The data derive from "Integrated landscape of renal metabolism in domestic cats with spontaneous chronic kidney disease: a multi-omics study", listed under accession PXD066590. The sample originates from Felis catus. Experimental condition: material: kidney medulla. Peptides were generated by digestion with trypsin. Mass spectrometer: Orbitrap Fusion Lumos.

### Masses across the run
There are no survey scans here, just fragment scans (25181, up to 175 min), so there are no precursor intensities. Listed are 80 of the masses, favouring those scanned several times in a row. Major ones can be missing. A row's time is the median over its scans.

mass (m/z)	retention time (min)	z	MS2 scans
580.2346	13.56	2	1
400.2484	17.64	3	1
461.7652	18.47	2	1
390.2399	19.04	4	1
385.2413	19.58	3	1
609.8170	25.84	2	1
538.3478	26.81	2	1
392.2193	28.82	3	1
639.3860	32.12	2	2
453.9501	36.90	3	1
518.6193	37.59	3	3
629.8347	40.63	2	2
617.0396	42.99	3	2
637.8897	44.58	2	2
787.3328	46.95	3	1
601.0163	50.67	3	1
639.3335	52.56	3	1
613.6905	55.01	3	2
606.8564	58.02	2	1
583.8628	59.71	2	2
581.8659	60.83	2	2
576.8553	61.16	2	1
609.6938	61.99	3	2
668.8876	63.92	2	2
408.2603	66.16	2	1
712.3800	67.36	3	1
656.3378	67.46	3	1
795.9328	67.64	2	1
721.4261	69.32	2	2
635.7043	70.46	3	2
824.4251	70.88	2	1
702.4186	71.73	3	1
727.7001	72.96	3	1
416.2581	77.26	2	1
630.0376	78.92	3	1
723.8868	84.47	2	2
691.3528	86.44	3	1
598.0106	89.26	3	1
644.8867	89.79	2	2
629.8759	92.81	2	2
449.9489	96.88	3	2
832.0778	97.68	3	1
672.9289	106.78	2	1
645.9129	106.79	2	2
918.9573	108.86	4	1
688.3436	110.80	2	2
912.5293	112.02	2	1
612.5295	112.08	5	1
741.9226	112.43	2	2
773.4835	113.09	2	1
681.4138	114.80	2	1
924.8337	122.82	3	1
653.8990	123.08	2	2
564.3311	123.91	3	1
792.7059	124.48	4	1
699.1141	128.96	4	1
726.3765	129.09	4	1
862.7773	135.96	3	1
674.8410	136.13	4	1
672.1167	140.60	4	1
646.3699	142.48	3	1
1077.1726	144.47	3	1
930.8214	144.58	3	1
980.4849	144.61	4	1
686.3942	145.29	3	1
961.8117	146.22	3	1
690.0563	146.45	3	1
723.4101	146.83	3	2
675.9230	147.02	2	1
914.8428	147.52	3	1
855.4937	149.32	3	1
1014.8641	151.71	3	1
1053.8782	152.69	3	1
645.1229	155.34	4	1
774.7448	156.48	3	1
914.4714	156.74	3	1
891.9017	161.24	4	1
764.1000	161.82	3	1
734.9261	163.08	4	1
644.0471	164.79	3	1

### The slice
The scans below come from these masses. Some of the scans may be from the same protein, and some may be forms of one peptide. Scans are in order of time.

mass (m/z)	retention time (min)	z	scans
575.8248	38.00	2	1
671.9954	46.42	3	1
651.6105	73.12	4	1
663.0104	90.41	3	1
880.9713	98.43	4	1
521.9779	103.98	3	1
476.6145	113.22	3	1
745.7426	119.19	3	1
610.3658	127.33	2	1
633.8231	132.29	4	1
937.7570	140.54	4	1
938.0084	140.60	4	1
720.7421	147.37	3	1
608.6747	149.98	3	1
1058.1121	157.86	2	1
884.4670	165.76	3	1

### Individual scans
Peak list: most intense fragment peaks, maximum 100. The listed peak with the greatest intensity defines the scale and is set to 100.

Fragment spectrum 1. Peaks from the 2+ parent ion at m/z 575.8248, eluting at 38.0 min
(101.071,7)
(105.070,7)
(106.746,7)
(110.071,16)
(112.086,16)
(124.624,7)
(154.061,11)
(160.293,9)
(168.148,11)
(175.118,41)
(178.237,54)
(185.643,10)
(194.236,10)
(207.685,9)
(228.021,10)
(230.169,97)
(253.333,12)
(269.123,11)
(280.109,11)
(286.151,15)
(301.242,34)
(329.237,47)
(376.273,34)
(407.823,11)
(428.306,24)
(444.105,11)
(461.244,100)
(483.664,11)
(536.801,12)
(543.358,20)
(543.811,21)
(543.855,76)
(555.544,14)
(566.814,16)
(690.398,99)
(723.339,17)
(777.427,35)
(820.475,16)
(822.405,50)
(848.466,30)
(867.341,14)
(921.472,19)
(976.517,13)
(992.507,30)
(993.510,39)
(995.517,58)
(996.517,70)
Top hit: (+229.16)-VVFDSAQR
Estimated probability: 99%
Close rivals: nothing close
Source protein: Acylamino-acid-releasing enzyme (RNF123, A0ABI7ZM50)
Peak identities: 101.071 = imm(Q), 112.086 = imm(R-NH3), 175.118 = y_1+, 230.169 = whole tag, 286.151 = y_2-NH3+, 301.242 = a_1+, 329.237 = b_1+, 428.306 = b_2+, 461.244 = y_4+, 566.814 = precursor-H2O++, 690.398 = b_4+, 723.339 = y_6+, 777.427 = b_5+, 820.475 = a_6+, 822.405 = y_7+, 848.466 = b_6+, 976.517 = b_7+

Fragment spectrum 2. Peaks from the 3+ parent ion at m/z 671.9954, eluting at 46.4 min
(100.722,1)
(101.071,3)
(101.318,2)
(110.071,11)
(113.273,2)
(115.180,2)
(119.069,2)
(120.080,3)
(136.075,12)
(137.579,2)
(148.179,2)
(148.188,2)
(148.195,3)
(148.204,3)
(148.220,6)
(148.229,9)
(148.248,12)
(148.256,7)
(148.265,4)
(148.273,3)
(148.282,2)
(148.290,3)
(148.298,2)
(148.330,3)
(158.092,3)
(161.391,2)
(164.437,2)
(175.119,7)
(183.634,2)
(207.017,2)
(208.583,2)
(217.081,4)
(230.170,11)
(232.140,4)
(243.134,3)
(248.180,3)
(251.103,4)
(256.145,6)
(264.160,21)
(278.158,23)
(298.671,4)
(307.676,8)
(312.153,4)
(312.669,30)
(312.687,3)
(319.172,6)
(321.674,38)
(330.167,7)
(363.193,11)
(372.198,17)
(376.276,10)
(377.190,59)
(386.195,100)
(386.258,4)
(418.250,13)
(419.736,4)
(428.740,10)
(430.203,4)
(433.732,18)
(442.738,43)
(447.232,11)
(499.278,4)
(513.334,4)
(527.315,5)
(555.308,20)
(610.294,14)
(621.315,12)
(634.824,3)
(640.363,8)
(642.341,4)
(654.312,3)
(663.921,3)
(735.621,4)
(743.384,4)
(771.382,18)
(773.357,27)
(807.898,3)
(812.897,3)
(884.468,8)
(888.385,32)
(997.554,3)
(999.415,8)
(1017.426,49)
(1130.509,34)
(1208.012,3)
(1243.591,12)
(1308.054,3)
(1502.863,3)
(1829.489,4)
Top hit: (+229.16)-STHSELLEDYYQSGR
Estimated probability: 99%
Close rivals: nothing close
Source protein: ATP binding cassette subfamily D member 3 (ABCD3, A0ABI7Y4W8)
Peak identities: 101.071 = imm(Q), 110.071 = imm(H), 136.075 = imm(Y), 158.092 = y_1-NH3+, 175.119 = y_1+, 217.081 = SE internal, 230.170 = whole tag, 232.140 = y_2+, 243.134 = EL internal, 278.158 = b_3++, 312.153 = SEL-H2O internal, 312.669 = b_4-H2O++, 319.172 = y_3+, 321.674 = b_4++, 330.167 = SEL internal, 377.190 = b_5-H2O++, 386.195 = b_5++, 418.250 = b_2+, 430.203 = y_4-NH3+, 433.732 = b_6-H2O++, 442.738 = b_6++, 447.232 = y_4+, 499.278 = b_7++, 527.315 = a_3+, 555.308 = b_3+, 610.294 = y_5+, 621.315 = b_9++, 642.341 = b_4+, 743.384 = a_5+, 771.382 = b_5+, 773.357 = y_6+, 884.468 = b_6+, 888.385 = y_7+, 997.554 = b_7+, 999.415 = y_8-H2O+, 1017.426 = y_8+, 1130.509 = y_9+, 1243.591 = y_10+

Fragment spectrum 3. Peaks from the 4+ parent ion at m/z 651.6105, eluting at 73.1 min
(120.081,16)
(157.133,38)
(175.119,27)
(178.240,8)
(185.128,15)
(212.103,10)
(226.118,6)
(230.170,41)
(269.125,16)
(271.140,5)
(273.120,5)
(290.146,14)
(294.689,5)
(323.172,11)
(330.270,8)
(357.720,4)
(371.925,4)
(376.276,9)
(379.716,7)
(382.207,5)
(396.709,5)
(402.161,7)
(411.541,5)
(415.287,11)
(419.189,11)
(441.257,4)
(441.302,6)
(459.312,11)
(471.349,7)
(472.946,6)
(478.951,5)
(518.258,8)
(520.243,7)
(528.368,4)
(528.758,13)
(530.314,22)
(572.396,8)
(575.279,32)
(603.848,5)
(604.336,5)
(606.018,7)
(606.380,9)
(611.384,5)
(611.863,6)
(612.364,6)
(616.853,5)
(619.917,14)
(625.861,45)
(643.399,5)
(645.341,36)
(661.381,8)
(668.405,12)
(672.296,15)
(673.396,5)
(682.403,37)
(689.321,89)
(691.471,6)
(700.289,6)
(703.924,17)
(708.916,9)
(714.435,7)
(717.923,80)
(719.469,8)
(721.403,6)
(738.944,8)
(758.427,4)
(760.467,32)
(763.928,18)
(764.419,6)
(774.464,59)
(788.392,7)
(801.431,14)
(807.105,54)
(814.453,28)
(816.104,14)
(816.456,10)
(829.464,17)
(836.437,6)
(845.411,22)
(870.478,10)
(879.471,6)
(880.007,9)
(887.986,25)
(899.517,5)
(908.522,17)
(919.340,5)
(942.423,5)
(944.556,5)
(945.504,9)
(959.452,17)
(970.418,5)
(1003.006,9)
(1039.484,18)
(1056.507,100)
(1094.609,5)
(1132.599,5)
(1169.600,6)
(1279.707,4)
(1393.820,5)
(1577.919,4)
Top hit: ALGK(+229.16)DDFTK(+229.16)IPNGVNGVEDR
Estimated probability: 99%
Close rivals: nothing close
Source protein: Dihydropyrimidinase (DPYS, I4DDA6)
Peak identities: 120.081 = imm(F), 157.133 = a_2+, 175.119 = y_1+, 185.128 = b_2+, 212.103 = PN internal, 230.170 = whole tag, 269.125 = PNG internal, 271.140 = NGV internal, 273.120 = y_2-NH3+, 290.146 = y_2+, 357.720 = b_5++, 382.207 = IPNG internal, 402.161 = y_3-NH3+, 415.287 = GK(+229.16) internal, 419.189 = y_3+, 441.302 = TK(+229.16)-H2O internal, 459.312 = TK(+229.16) internal, 471.349 = K(+229.16)I internal, 478.951 = b_9+++, 518.258 = y_4+, 520.243 = y_10-NH3++, 528.368 = LGK(+229.16) internal, 528.758 = y_10++, 530.314 = GK(+229.16)D internal, 572.396 = TK(+229.16)I internal, 575.279 = y_5+, 606.018 = b_13+++, 606.380 = FTK(+229.16) internal, 643.399 = LGK(+229.16)D internal, 645.341 = GK(+229.16)DD internal, 672.296 = y_6-NH3+, 689.321 = y_6+, 708.916 = b_9-H2O++, 714.435 = b_5+, 717.923 = b_9++, 719.469 = FTK(+229.16)I internal, 763.928 = y_12++, 774.464 = b_10++, 788.392 = y_7+, 807.105 = y_18+++, 814.453 = y_13++, 829.464 = b_6+, 845.411 = y_8+, 879.471 = y_14-NH3++, 880.007 = b_12++, 887.986 = y_14++, 899.517 = b_13-H2O++, 908.522 = b_13++, 942.423 = y_9-NH3+, 945.504 = y_15++, 959.452 = y_9+, 1003.006 = y_16++, 1039.484 = y_10-NH3+, 1056.507 = y_10+, 1169.600 = y_11+

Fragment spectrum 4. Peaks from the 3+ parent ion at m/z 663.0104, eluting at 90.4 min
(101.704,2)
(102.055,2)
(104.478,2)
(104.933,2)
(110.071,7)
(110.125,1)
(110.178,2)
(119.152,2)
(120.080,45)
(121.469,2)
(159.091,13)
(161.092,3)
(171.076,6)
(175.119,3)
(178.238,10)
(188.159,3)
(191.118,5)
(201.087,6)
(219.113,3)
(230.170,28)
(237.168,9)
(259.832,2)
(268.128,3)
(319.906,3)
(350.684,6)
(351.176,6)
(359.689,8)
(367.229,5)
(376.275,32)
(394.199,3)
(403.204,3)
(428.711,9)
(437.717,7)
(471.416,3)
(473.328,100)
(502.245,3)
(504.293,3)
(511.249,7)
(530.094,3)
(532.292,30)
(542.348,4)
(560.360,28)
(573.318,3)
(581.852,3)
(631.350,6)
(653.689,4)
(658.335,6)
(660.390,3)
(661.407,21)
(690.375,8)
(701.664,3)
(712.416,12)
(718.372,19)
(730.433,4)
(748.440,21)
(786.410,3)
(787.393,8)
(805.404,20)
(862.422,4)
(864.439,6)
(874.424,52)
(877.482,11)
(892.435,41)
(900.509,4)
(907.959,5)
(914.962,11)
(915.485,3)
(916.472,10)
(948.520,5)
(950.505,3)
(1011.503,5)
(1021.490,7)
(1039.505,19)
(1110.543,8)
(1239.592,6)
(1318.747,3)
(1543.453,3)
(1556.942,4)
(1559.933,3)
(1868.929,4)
Top hit: (+229.16)-STNWSSFAESTSPK(+229.16)
Estimated probability: 99%
Close rivals: nothing close
Source protein: LIM zinc-binding domain-containing protein (LIMA1, A0ABI8ABU0)
Peak identities: 102.055 = imm(E), 120.080 = imm(F), 159.091 = imm(W), 191.118 = FA-CO internal, 201.087 = AE internal, 219.113 = FA internal, 230.170 = whole tag, 237.168 = y_2++, 376.275 = y_1+, 473.328 = y_2+, 504.293 = a_3+, 532.292 = b_3+, 542.348 = y_3-H2O+, 560.360 = y_3+, 661.407 = y_4+, 690.375 = a_4+, 718.372 = b_4+, 730.433 = y_5-H2O+, 748.440 = y_5+, 787.393 = b_5-H2O+, 805.404 = b_5+, 864.439 = a_6+, 874.424 = b_6-H2O+, 877.482 = y_6+, 892.435 = b_6+, 948.520 = y_7+, 1011.503 = a_7+, 1021.490 = b_7-H2O+, 1039.505 = b_7+, 1110.543 = b_8+, 1239.592 = b_9+

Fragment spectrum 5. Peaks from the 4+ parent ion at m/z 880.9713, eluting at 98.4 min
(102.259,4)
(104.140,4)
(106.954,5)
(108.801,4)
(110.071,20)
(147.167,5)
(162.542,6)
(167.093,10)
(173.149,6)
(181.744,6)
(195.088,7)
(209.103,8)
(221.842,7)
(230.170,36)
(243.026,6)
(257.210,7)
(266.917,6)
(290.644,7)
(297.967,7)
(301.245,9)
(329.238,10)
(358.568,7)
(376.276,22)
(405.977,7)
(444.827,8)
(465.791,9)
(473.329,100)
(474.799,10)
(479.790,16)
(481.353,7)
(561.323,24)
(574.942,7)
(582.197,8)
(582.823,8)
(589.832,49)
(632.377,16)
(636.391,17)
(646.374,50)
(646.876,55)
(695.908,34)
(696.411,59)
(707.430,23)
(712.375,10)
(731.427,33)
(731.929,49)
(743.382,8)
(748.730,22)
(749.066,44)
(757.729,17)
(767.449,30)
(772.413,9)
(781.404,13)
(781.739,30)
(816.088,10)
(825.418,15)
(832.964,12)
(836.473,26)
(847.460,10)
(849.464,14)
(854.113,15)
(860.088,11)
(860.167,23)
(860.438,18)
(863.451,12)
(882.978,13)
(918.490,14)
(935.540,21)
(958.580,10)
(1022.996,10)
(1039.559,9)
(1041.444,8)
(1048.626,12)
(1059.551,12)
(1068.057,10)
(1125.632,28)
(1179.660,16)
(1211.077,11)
Top hit: (+229.16)-K(+229.16)EGGQYGLVAAC(+57.02)AAGGQGHAMIVEAYPK(+229.16)
Estimated probability: 99%
Close rivals: nothing close
Source protein: Trifunctional enzyme subunit beta, mitochondrial (HADHB, A0ABI7XL76)
Peak identities: 110.071 = imm(H), 167.093 = GH-CO internal, 195.088 = GH internal, 209.103 = HA internal, 230.170 = whole tag, 376.276 = y_1+, 473.329 = y_2+, 479.790 = b_5++, 561.323 = b_6++, 589.832 = b_7++, 636.391 = y_3+, 646.374 = b_8++, 646.876 = b_8++ isotope, 695.908 = b_9++, 707.430 = y_4+, 731.427 = b_10++, 731.929 = b_10++ isotope, 757.729 = b_19+++, 781.404 = b_20+++, 781.739 = y_21+++, 836.473 = y_5+, 935.540 = y_6+, 958.580 = b_5+, 1048.626 = y_7+, 1179.660 = y_8+

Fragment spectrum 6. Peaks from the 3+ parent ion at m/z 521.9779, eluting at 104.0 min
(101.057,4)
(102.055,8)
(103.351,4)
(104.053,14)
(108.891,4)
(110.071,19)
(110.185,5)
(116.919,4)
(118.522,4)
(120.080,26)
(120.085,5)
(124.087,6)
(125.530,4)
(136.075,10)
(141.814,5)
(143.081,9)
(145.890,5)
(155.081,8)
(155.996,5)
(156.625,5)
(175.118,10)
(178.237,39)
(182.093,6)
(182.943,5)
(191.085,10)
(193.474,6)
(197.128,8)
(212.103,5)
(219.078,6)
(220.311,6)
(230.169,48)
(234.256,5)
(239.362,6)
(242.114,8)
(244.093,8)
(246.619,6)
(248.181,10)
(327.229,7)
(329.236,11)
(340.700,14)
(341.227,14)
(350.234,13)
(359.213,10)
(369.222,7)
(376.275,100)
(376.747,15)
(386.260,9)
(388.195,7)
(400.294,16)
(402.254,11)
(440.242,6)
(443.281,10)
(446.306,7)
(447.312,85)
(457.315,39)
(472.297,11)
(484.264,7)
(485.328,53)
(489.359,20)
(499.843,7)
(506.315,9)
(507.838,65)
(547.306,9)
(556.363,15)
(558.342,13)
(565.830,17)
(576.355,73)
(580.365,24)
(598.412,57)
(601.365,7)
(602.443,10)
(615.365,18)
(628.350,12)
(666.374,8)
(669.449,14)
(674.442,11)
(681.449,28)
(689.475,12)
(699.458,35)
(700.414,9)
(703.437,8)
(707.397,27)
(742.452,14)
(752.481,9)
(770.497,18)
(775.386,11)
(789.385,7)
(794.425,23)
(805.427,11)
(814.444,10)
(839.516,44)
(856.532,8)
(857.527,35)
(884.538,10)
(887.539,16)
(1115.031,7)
Top hit: (+229.16)-VGVLTASMEAK(+229.16)
Estimated probability: 99%
Close rivals: nothing close
Source protein: LIM zinc-binding domain-containing protein (LIMA1, A0ABI8ABU0)
Peak identities: 102.055 = imm(E), 104.053 = imm(M), 191.085 = SM-CO internal, 219.078 = SM internal, 230.169 = whole tag, 329.236 = b_1+, 376.275 = y_1+, 386.260 = b_2+, 447.312 = y_2+, 485.328 = b_3+, 558.342 = y_3-H2O+, 576.355 = y_3+, 598.412 = b_4+, 681.449 = b_5-H2O+, 699.458 = b_5+, 707.397 = y_4+, 752.481 = b_6-H2O+, 770.497 = b_6+, 794.425 = y_5+, 839.516 = b_7-H2O+, 857.527 = b_7+

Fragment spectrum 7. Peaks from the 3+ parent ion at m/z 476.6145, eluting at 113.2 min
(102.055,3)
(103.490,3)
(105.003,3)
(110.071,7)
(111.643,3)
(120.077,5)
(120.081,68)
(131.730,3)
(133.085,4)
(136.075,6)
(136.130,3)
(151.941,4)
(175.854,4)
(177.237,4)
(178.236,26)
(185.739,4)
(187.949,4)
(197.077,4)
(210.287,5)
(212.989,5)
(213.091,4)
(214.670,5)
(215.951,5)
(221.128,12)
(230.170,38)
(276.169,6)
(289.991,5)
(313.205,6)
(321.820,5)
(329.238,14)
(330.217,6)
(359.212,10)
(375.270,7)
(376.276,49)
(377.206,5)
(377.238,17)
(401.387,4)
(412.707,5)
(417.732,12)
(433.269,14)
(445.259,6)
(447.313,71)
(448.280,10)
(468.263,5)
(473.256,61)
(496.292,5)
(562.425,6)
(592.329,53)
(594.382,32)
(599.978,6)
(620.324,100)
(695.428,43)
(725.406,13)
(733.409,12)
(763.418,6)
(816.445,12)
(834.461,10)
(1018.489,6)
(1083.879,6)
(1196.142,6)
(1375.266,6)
Top hit: (+229.16)-ENFITFAK(+229.16)
Estimated probability: 99%
Close rivals: nothing close
Source protein: Lipocalin/cytosolic fatty-acid binding domain-containing protein (A0ABI7YJ76)
Peak identities: 102.055 = imm(E), 120.081 = imm(F), 230.170 = whole tag, 359.212 = b_1+, 376.276 = y_1+, 445.259 = a_2+, 447.313 = y_2+, 473.256 = b_2+, 592.329 = a_3+, 594.382 = y_3+, 620.324 = b_3+, 695.428 = y_4+, 733.409 = b_4+, 816.445 = b_5-H2O+, 834.461 = b_5+

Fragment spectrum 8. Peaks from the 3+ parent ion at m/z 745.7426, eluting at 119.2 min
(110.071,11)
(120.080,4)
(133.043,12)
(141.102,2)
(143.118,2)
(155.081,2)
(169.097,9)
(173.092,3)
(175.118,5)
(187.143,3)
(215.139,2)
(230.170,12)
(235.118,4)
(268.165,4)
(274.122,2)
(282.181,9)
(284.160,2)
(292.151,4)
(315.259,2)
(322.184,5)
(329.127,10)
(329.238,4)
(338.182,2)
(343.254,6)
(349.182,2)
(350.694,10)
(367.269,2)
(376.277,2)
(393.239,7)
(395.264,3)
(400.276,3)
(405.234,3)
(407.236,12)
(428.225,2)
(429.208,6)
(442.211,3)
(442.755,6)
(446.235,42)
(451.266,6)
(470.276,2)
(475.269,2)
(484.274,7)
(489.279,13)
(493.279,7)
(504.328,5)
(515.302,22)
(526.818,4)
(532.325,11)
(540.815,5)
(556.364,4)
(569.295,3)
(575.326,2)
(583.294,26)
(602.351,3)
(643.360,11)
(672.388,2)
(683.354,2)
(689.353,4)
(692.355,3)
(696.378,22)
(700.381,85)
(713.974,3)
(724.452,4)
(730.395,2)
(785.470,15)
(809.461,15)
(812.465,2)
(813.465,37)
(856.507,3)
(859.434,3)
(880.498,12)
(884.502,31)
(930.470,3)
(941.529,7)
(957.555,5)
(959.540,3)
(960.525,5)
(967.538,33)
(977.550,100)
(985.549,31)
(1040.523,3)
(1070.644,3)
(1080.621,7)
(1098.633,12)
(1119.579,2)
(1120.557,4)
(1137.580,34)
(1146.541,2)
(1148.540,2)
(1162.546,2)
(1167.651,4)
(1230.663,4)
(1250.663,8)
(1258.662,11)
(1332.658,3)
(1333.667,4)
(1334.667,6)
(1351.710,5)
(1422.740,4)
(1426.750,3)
Top hit: (+229.16)-LGDQGIATLC(+57.02)PALLHPSSR
Estimated probability: 99%
Close rivals: nothing close
Source protein: Ribonuclease inhibitor (RNH1, A0ABI7W5Q9)
Peak identities: 110.071 = imm(H), 133.043 = imm(C(cam)), 141.102 = PA-CO internal, 155.081 = AT-H2O internal, 169.097 = PA internal, 173.092 = AT internal, 175.118 = y_1+, 187.143 = TL-CO internal, 215.139 = TL internal, 230.170 = whole tag, 235.118 = HP internal, 274.122 = LC(+57.02) internal, 282.181 = PAL internal, 292.151 = y_5++, 315.259 = a_1+, 329.127 = C(+57.02)PA internal, 343.254 = b_1+, 349.182 = y_3+, 395.264 = PALL internal, 400.276 = b_2+, 405.234 = y_7++, 428.225 = y_4-H2O+, 429.208 = y_4-NH3+, 442.211 = LC(+57.02)PA internal, 446.235 = y_4+, 489.279 = y_9++, 515.302 = b_3+, 532.325 = PALLH internal, 569.295 = y_10++, 583.294 = y_5+, 643.360 = b_4+, 672.388 = a_5+, 683.354 = b_5-NH3+, 696.378 = y_6+, 700.381 = b_5+, 785.470 = a_6+, 809.461 = y_7+, 813.465 = b_6+, 856.507 = a_7+, 880.498 = y_8+, 884.502 = b_7+, 957.555 = a_8+, 959.540 = y_9-H2O+, 960.525 = y_9-NH3+, 967.538 = b_8-H2O+, 977.550 = y_9+, 985.549 = b_8+, 1070.644 = a_9+, 1080.621 = b_9-H2O+, 1098.633 = b_9+, 1119.579 = y_10-H2O+, 1120.557 = y_10-NH3+, 1137.580 = y_10+, 1230.663 = a_10+, 1250.663 = y_11+, 1258.662 = b_10+, 1351.710 = y_12+, 1422.740 = y_13+, 1426.750 = b_12+

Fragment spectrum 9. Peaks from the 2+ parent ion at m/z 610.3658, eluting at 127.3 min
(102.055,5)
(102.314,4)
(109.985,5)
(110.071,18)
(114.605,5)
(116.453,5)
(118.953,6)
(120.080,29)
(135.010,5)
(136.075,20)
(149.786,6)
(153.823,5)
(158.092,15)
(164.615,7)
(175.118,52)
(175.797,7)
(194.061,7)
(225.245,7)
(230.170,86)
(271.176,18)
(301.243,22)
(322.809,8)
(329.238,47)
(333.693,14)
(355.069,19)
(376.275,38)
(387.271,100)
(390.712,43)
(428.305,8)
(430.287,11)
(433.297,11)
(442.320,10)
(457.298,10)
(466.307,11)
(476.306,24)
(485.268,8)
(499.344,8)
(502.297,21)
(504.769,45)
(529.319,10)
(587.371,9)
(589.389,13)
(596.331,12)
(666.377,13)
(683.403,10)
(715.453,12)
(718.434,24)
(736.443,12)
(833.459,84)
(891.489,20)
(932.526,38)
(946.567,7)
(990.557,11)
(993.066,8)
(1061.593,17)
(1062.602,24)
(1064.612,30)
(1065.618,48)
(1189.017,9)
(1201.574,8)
Top hit: none found

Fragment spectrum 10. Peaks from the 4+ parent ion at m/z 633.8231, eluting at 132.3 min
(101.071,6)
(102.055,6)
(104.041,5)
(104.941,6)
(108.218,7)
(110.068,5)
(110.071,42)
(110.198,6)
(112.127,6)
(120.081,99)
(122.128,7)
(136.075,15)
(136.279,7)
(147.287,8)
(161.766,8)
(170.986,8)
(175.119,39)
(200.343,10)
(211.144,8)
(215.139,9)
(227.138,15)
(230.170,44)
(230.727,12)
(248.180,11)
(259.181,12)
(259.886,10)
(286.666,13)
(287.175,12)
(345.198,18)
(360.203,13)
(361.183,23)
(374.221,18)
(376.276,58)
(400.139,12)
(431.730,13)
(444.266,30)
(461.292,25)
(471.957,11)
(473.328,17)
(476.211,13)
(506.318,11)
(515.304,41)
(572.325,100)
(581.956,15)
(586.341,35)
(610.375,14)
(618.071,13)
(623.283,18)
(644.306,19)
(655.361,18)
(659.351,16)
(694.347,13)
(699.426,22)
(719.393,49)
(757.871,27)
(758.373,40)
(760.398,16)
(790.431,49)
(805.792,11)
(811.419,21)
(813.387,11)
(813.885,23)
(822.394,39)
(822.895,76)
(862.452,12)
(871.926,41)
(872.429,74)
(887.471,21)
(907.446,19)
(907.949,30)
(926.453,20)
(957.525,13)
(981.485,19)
Top hit: (+229.16)-DVQFAVEQVLREEHFDADR
Estimated probability: 99%
Close rivals: nothing close
Source protein: Acylamino-acid-releasing enzyme (RNF123, A0ABI7ZM50)
Peak identities: 101.071 = imm(Q), 102.055 = imm(E), 110.071 = imm(H), 120.081 = imm(F), 175.119 = y_1+, 230.170 = whole tag, 345.198 = b_1+, 361.183 = y_3+, 444.266 = b_2+, 476.211 = y_4+, 572.325 = b_3+, 623.283 = y_5+, 644.306 = y_10++, 719.393 = b_4+, 757.871 = y_12++, 758.373 = y_12++ isotope, 790.431 = b_5+, 813.387 = y_13-H2O++, 813.885 = y_13-NH3++, 822.394 = y_13++, 822.895 = y_13++ isotope, 871.926 = y_14++, 872.429 = y_14++ isotope, 907.446 = y_15++, 907.949 = y_15++ isotope

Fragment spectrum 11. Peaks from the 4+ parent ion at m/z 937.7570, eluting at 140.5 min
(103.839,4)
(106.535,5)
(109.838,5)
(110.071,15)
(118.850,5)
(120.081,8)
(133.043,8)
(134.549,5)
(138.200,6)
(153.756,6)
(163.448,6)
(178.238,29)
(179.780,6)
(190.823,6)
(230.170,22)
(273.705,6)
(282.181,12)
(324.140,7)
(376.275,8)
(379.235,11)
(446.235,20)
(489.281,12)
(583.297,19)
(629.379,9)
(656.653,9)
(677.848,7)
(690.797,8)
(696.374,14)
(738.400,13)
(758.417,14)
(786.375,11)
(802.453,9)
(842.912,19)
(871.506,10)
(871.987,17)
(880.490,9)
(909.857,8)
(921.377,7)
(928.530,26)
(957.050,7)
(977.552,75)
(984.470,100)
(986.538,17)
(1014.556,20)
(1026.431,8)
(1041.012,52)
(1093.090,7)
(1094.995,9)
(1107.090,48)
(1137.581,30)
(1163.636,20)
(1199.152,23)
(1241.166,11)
Compared with scan 8, the neutral mass is about 1512.79 Da heavier. Recurring here: scan 8's y_4+, y_5+, y_6+, y_8+, y_9+, y_9++ and y_10+.
Top hit: (+229.16)-ASLQELDLGDNK(+229.16)LGDQGIATLC(+57.02)PALLHPSSR
Estimated probability: 99%
Close rivals: nothing close
Source protein: Ribonuclease inhibitor (RNH1, A0ABI7W5Q9)
Peak identities: 110.071 = imm(H), 133.043 = imm(C(cam)), 230.170 = whole tag, 282.181 = PAL internal, 446.235 = y_4+, 489.281 = y_9++, 583.297 = y_5+, 629.379 = b_4+, 696.374 = y_6+, 758.417 = b_5+, 871.506 = b_6+, 871.987 = b_12++, 880.490 = y_8+, 928.530 = b_13++, 957.050 = b_14++, 977.552 = y_9+, 986.538 = b_7+, 1014.556 = b_15++, 1107.090 = b_17++, 1137.581 = y_10+, 1163.636 = b_18++, 1199.152 = b_19++, 1241.166 = b_20-NH3++

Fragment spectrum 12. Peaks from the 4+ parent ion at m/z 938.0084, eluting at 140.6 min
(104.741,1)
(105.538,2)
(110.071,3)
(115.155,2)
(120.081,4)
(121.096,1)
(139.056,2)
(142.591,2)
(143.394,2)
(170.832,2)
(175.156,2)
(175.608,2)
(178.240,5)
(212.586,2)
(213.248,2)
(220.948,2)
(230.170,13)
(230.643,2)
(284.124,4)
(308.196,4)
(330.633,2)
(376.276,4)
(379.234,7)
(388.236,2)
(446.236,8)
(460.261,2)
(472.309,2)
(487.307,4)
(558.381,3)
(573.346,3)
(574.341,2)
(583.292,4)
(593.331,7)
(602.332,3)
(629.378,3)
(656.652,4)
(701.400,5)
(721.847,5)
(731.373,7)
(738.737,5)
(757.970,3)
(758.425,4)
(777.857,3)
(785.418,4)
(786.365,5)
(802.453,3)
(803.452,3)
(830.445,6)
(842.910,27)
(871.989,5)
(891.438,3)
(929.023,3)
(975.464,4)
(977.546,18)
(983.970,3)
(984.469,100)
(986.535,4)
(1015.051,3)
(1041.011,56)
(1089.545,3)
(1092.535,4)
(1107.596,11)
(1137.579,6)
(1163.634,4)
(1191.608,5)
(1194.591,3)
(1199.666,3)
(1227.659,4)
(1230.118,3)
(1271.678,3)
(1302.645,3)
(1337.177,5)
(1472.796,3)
Top hit: (+229.16)-ASLQELDLGDNK(+229.16)LGDQGIATLC(+57.02)PALLHPSSR isolated at M+1
Estimated probability: 90%
Close rivals: nothing close
Source protein: Ribonuclease inhibitor (RNH1, A0ABI7W5Q9)
Peak identities: 110.071 = imm(H), 230.170 = whole tag, 388.236 = b_2+, 446.236 = y_4+, 583.292 = y_5+, 629.378 = b_4+, 758.425 = b_5+, 871.989 = b_12++, 977.546 = y_9+, 986.535 = b_7+, 1137.579 = y_10+, 1163.634 = b_18++, 1271.678 = b_10+

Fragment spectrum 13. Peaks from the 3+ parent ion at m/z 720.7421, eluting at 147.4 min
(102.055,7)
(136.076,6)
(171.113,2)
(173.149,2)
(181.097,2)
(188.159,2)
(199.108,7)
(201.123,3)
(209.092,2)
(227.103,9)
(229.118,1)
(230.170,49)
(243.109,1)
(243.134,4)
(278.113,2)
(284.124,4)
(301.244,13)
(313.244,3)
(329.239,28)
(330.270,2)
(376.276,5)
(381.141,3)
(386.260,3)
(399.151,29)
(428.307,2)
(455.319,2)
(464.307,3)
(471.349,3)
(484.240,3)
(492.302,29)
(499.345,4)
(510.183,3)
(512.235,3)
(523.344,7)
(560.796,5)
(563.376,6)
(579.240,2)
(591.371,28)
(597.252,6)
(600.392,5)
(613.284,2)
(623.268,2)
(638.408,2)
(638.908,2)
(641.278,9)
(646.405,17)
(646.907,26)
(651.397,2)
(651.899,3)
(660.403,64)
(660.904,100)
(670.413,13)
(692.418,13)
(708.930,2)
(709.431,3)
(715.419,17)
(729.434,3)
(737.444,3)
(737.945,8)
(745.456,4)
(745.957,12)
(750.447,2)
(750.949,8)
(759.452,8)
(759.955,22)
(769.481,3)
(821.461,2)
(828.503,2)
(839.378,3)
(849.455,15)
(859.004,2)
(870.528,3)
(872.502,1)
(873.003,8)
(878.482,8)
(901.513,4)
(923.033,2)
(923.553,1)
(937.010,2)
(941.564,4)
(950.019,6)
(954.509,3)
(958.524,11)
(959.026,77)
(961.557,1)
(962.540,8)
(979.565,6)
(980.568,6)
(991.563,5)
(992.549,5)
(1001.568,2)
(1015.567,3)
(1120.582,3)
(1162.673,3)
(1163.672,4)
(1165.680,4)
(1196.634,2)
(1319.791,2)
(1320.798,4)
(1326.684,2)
Top hit: (+229.16)-VVATDYNQVATVFFK(+229.16)
Estimated probability: 90%
Close rivals: nothing close
Source protein: Lipocalin/cytosolic fatty-acid binding domain-containing protein (A0ABI7YJ76)
Peak identities: 136.076 = imm(Y), 230.170 = whole tag, 301.244 = a_1+, 329.239 = b_1+, 376.276 = y_1+, 428.307 = b_2+, 471.349 = a_3+, 499.345 = b_3+, 523.344 = y_2+, 600.392 = b_4+, 670.413 = y_3+, 715.419 = b_5+, 769.481 = y_4+, 870.528 = y_5+, 878.482 = b_6+, 923.553 = y_6-H2O+, 941.564 = y_6+, 1120.582 = b_8+

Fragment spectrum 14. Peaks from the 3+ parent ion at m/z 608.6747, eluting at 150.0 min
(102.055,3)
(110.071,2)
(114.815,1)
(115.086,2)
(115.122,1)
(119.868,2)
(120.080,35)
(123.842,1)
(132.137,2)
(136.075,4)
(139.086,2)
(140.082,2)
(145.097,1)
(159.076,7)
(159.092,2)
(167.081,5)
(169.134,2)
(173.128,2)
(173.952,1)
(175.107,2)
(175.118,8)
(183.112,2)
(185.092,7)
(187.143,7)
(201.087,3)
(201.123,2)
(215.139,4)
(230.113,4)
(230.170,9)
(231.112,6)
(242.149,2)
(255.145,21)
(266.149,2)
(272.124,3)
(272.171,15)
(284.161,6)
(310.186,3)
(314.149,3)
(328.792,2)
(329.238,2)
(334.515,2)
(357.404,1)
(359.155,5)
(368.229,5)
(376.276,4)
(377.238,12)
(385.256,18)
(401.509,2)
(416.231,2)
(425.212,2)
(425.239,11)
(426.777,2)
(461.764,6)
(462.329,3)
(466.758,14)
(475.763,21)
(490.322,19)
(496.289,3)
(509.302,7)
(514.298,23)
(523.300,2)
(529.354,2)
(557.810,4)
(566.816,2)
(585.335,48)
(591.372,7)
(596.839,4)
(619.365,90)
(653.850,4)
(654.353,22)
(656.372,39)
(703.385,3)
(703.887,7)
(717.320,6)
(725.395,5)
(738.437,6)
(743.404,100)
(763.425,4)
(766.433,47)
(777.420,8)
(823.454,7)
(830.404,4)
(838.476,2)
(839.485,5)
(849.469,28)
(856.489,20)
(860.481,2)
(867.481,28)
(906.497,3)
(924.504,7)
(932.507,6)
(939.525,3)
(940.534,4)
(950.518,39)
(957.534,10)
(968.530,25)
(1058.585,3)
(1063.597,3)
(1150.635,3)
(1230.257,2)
Top hit: (+229.16)-FLEFTTLSAAELPR
Estimated probability: 99%
Close rivals: nothing close
Source protein: Raftlin, lipid raft linker 1 (RFTN1, A0ABI7YLI6)
Peak identities: 102.055 = imm(E), 120.080 = imm(F), 159.076 = SA internal, 173.128 = LS-CO internal, 175.118 = y_1+, 183.112 = LS-H2O internal, 187.143 = TL-CO internal, 201.087 = AE internal, 201.123 = LS internal, 215.139 = TL internal, 230.113 = SAA internal, 230.170 = whole tag, 255.145 = y_2-NH3+, 272.124 = AAE internal, 272.171 = y_2+, 359.155 = SAAE internal, 368.229 = y_3-NH3+, 377.238 = b_1+, 385.256 = y_3+, 462.329 = a_2+, 490.322 = b_2+, 496.289 = y_4-H2O+, 514.298 = y_4+, 585.335 = y_5+, 591.372 = a_3+, 619.365 = b_3+, 656.372 = y_6+, 725.395 = y_7-H2O+, 738.437 = a_4+, 743.404 = y_7+, 766.433 = b_4+, 838.476 = y_8-H2O+, 839.485 = a_5+, 849.469 = b_5-H2O+, 856.489 = y_8+, 867.481 = b_5+, 939.525 = y_9-H2O+, 940.534 = a_6+, 950.518 = b_6-H2O+, 957.534 = y_9+, 968.530 = b_6+, 1058.585 = y_10+, 1063.597 = b_7-H2O+, 1150.635 = b_8-H2O+

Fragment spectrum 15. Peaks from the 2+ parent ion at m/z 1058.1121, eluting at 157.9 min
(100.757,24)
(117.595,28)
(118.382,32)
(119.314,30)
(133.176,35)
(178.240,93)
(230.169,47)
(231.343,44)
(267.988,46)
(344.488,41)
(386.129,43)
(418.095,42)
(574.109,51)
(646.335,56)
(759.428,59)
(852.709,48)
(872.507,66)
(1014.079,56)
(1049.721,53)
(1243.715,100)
Top hit: (+229.16)-WTELLPLIQQYQVVR
Estimated probability: 60%
Close rivals: another sequence or form [40%]
Source protein: Ribonuclease inhibitor (RNH1, A0ABI7W5Q9), if the peptide is right
Peak identities: 230.169 = whole tag, 646.335 = b_3+, 759.428 = b_4+, 872.507 = b_5+, 1243.715 = y_10+

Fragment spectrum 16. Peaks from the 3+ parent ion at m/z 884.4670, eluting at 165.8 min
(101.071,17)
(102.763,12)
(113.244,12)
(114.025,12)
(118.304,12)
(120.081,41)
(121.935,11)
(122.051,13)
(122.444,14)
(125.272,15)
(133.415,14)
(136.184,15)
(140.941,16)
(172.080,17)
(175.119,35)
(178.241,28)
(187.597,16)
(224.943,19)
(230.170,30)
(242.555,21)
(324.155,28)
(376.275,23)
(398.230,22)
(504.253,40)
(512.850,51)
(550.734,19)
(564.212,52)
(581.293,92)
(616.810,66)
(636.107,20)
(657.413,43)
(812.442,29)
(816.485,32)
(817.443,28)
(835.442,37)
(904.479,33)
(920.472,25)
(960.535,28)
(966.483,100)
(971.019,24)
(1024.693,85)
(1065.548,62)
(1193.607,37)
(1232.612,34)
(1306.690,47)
Top hit: (+229.16)-ISLNC(+57.02)SQEALLQVMAFLSQNR
Estimated probability: 99%
Close rivals: nothing close
Source protein: NIF3-like protein 1 (NIF3L1, A0ABI7ZZB8)
Peak identities: 101.071 = imm(Q), 120.081 = imm(F), 175.119 = y_1+, 230.170 = whole tag, 504.253 = y_4+, 657.413 = b_4+, 817.443 = b_5+, 835.442 = y_7+, 904.479 = b_6+, 966.483 = y_8+, 1065.548 = y_9+, 1193.607 = y_10+, 1232.612 = b_9+, 1306.690 = y_11+

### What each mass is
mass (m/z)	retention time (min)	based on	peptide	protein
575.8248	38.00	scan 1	(+229.16)-VVFDSAQR	RNF123
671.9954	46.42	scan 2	(+229.16)-STHSELLEDYYQSGR	ABCD3
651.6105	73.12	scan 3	ALGK(+229.16)DDFTK(+229.16)IPNGVNGVEDR	DPYS
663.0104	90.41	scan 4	(+229.16)-STNWSSFAESTSPK(+229.16)	LIMA1
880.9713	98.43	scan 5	(+229.16)-K(+229.16)EGGQYGLVAAC(+57.02)AAGGQGHAMIVEAYPK(+229.16)	HADHB
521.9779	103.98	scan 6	(+229.16)-VGVLTASMEAK(+229.16)	LIMA1
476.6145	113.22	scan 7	(+229.16)-ENFITFAK(+229.16)	Lipocalin/cytosolic fatty-acid binding domain-containing protein (A0ABI7YJ76)
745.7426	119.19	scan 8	(+229.16)-LGDQGIATLC(+57.02)PALLHPSSR	RNH1
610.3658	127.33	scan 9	unknown	-
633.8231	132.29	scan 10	(+229.16)-DVQFAVEQVLREEHFDADR	RNF123
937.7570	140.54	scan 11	(+229.16)-ASLQELDLGDNK(+229.16)LGDQGIATLC(+57.02)PALLHPSSR	RNH1
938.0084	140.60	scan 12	(+229.16)-ASLQELDLGDNK(+229.16)LGDQGIATLC(+57.02)PALLHPSSR isolated at M+1	RNH1
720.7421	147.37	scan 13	(+229.16)-VVATDYNQVATVFFK(+229.16)	Lipocalin/cytosolic fatty-acid binding domain-containing protein (A0ABI7YJ76)
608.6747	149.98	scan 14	(+229.16)-FLEFTTLSAAELPR	RFTN1
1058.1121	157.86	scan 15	(+229.16)-WTELLPLIQQYQVVR (uncertain)	RNH1, if the peptide is right
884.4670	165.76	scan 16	(+229.16)-ISLNC(+57.02)SQEALLQVMAFLSQNR	NIF3L1

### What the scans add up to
- Scans 1 and 10: 2 peptides of Acylamino-acid-releasing enzyme (RNF123, A0ABI7ZM50). These scans cover residues 401-408 and 587-605 of its 757 residues.
- Scans 4 and 6: 2 peptides of LIM zinc-binding domain-containing protein (LIMA1, A0ABI8ABU0). These scans cover residues 521-531 and 724-737 of its 780 residues.
- Scans 7 and 13: 2 peptides of Lipocalin/cytosolic fatty-acid binding domain-containing protein (A0ABI7YJ76). These scans cover residues 238-252 and 278-285 of its 306 residues.
- Scans 8, 11 and 12: 2 peptides of Ribonuclease inhibitor (RNH1, A0ABI7W5Q9). These scans cover residues 265-295 of its 499 residues. Scan 15 may belong here too.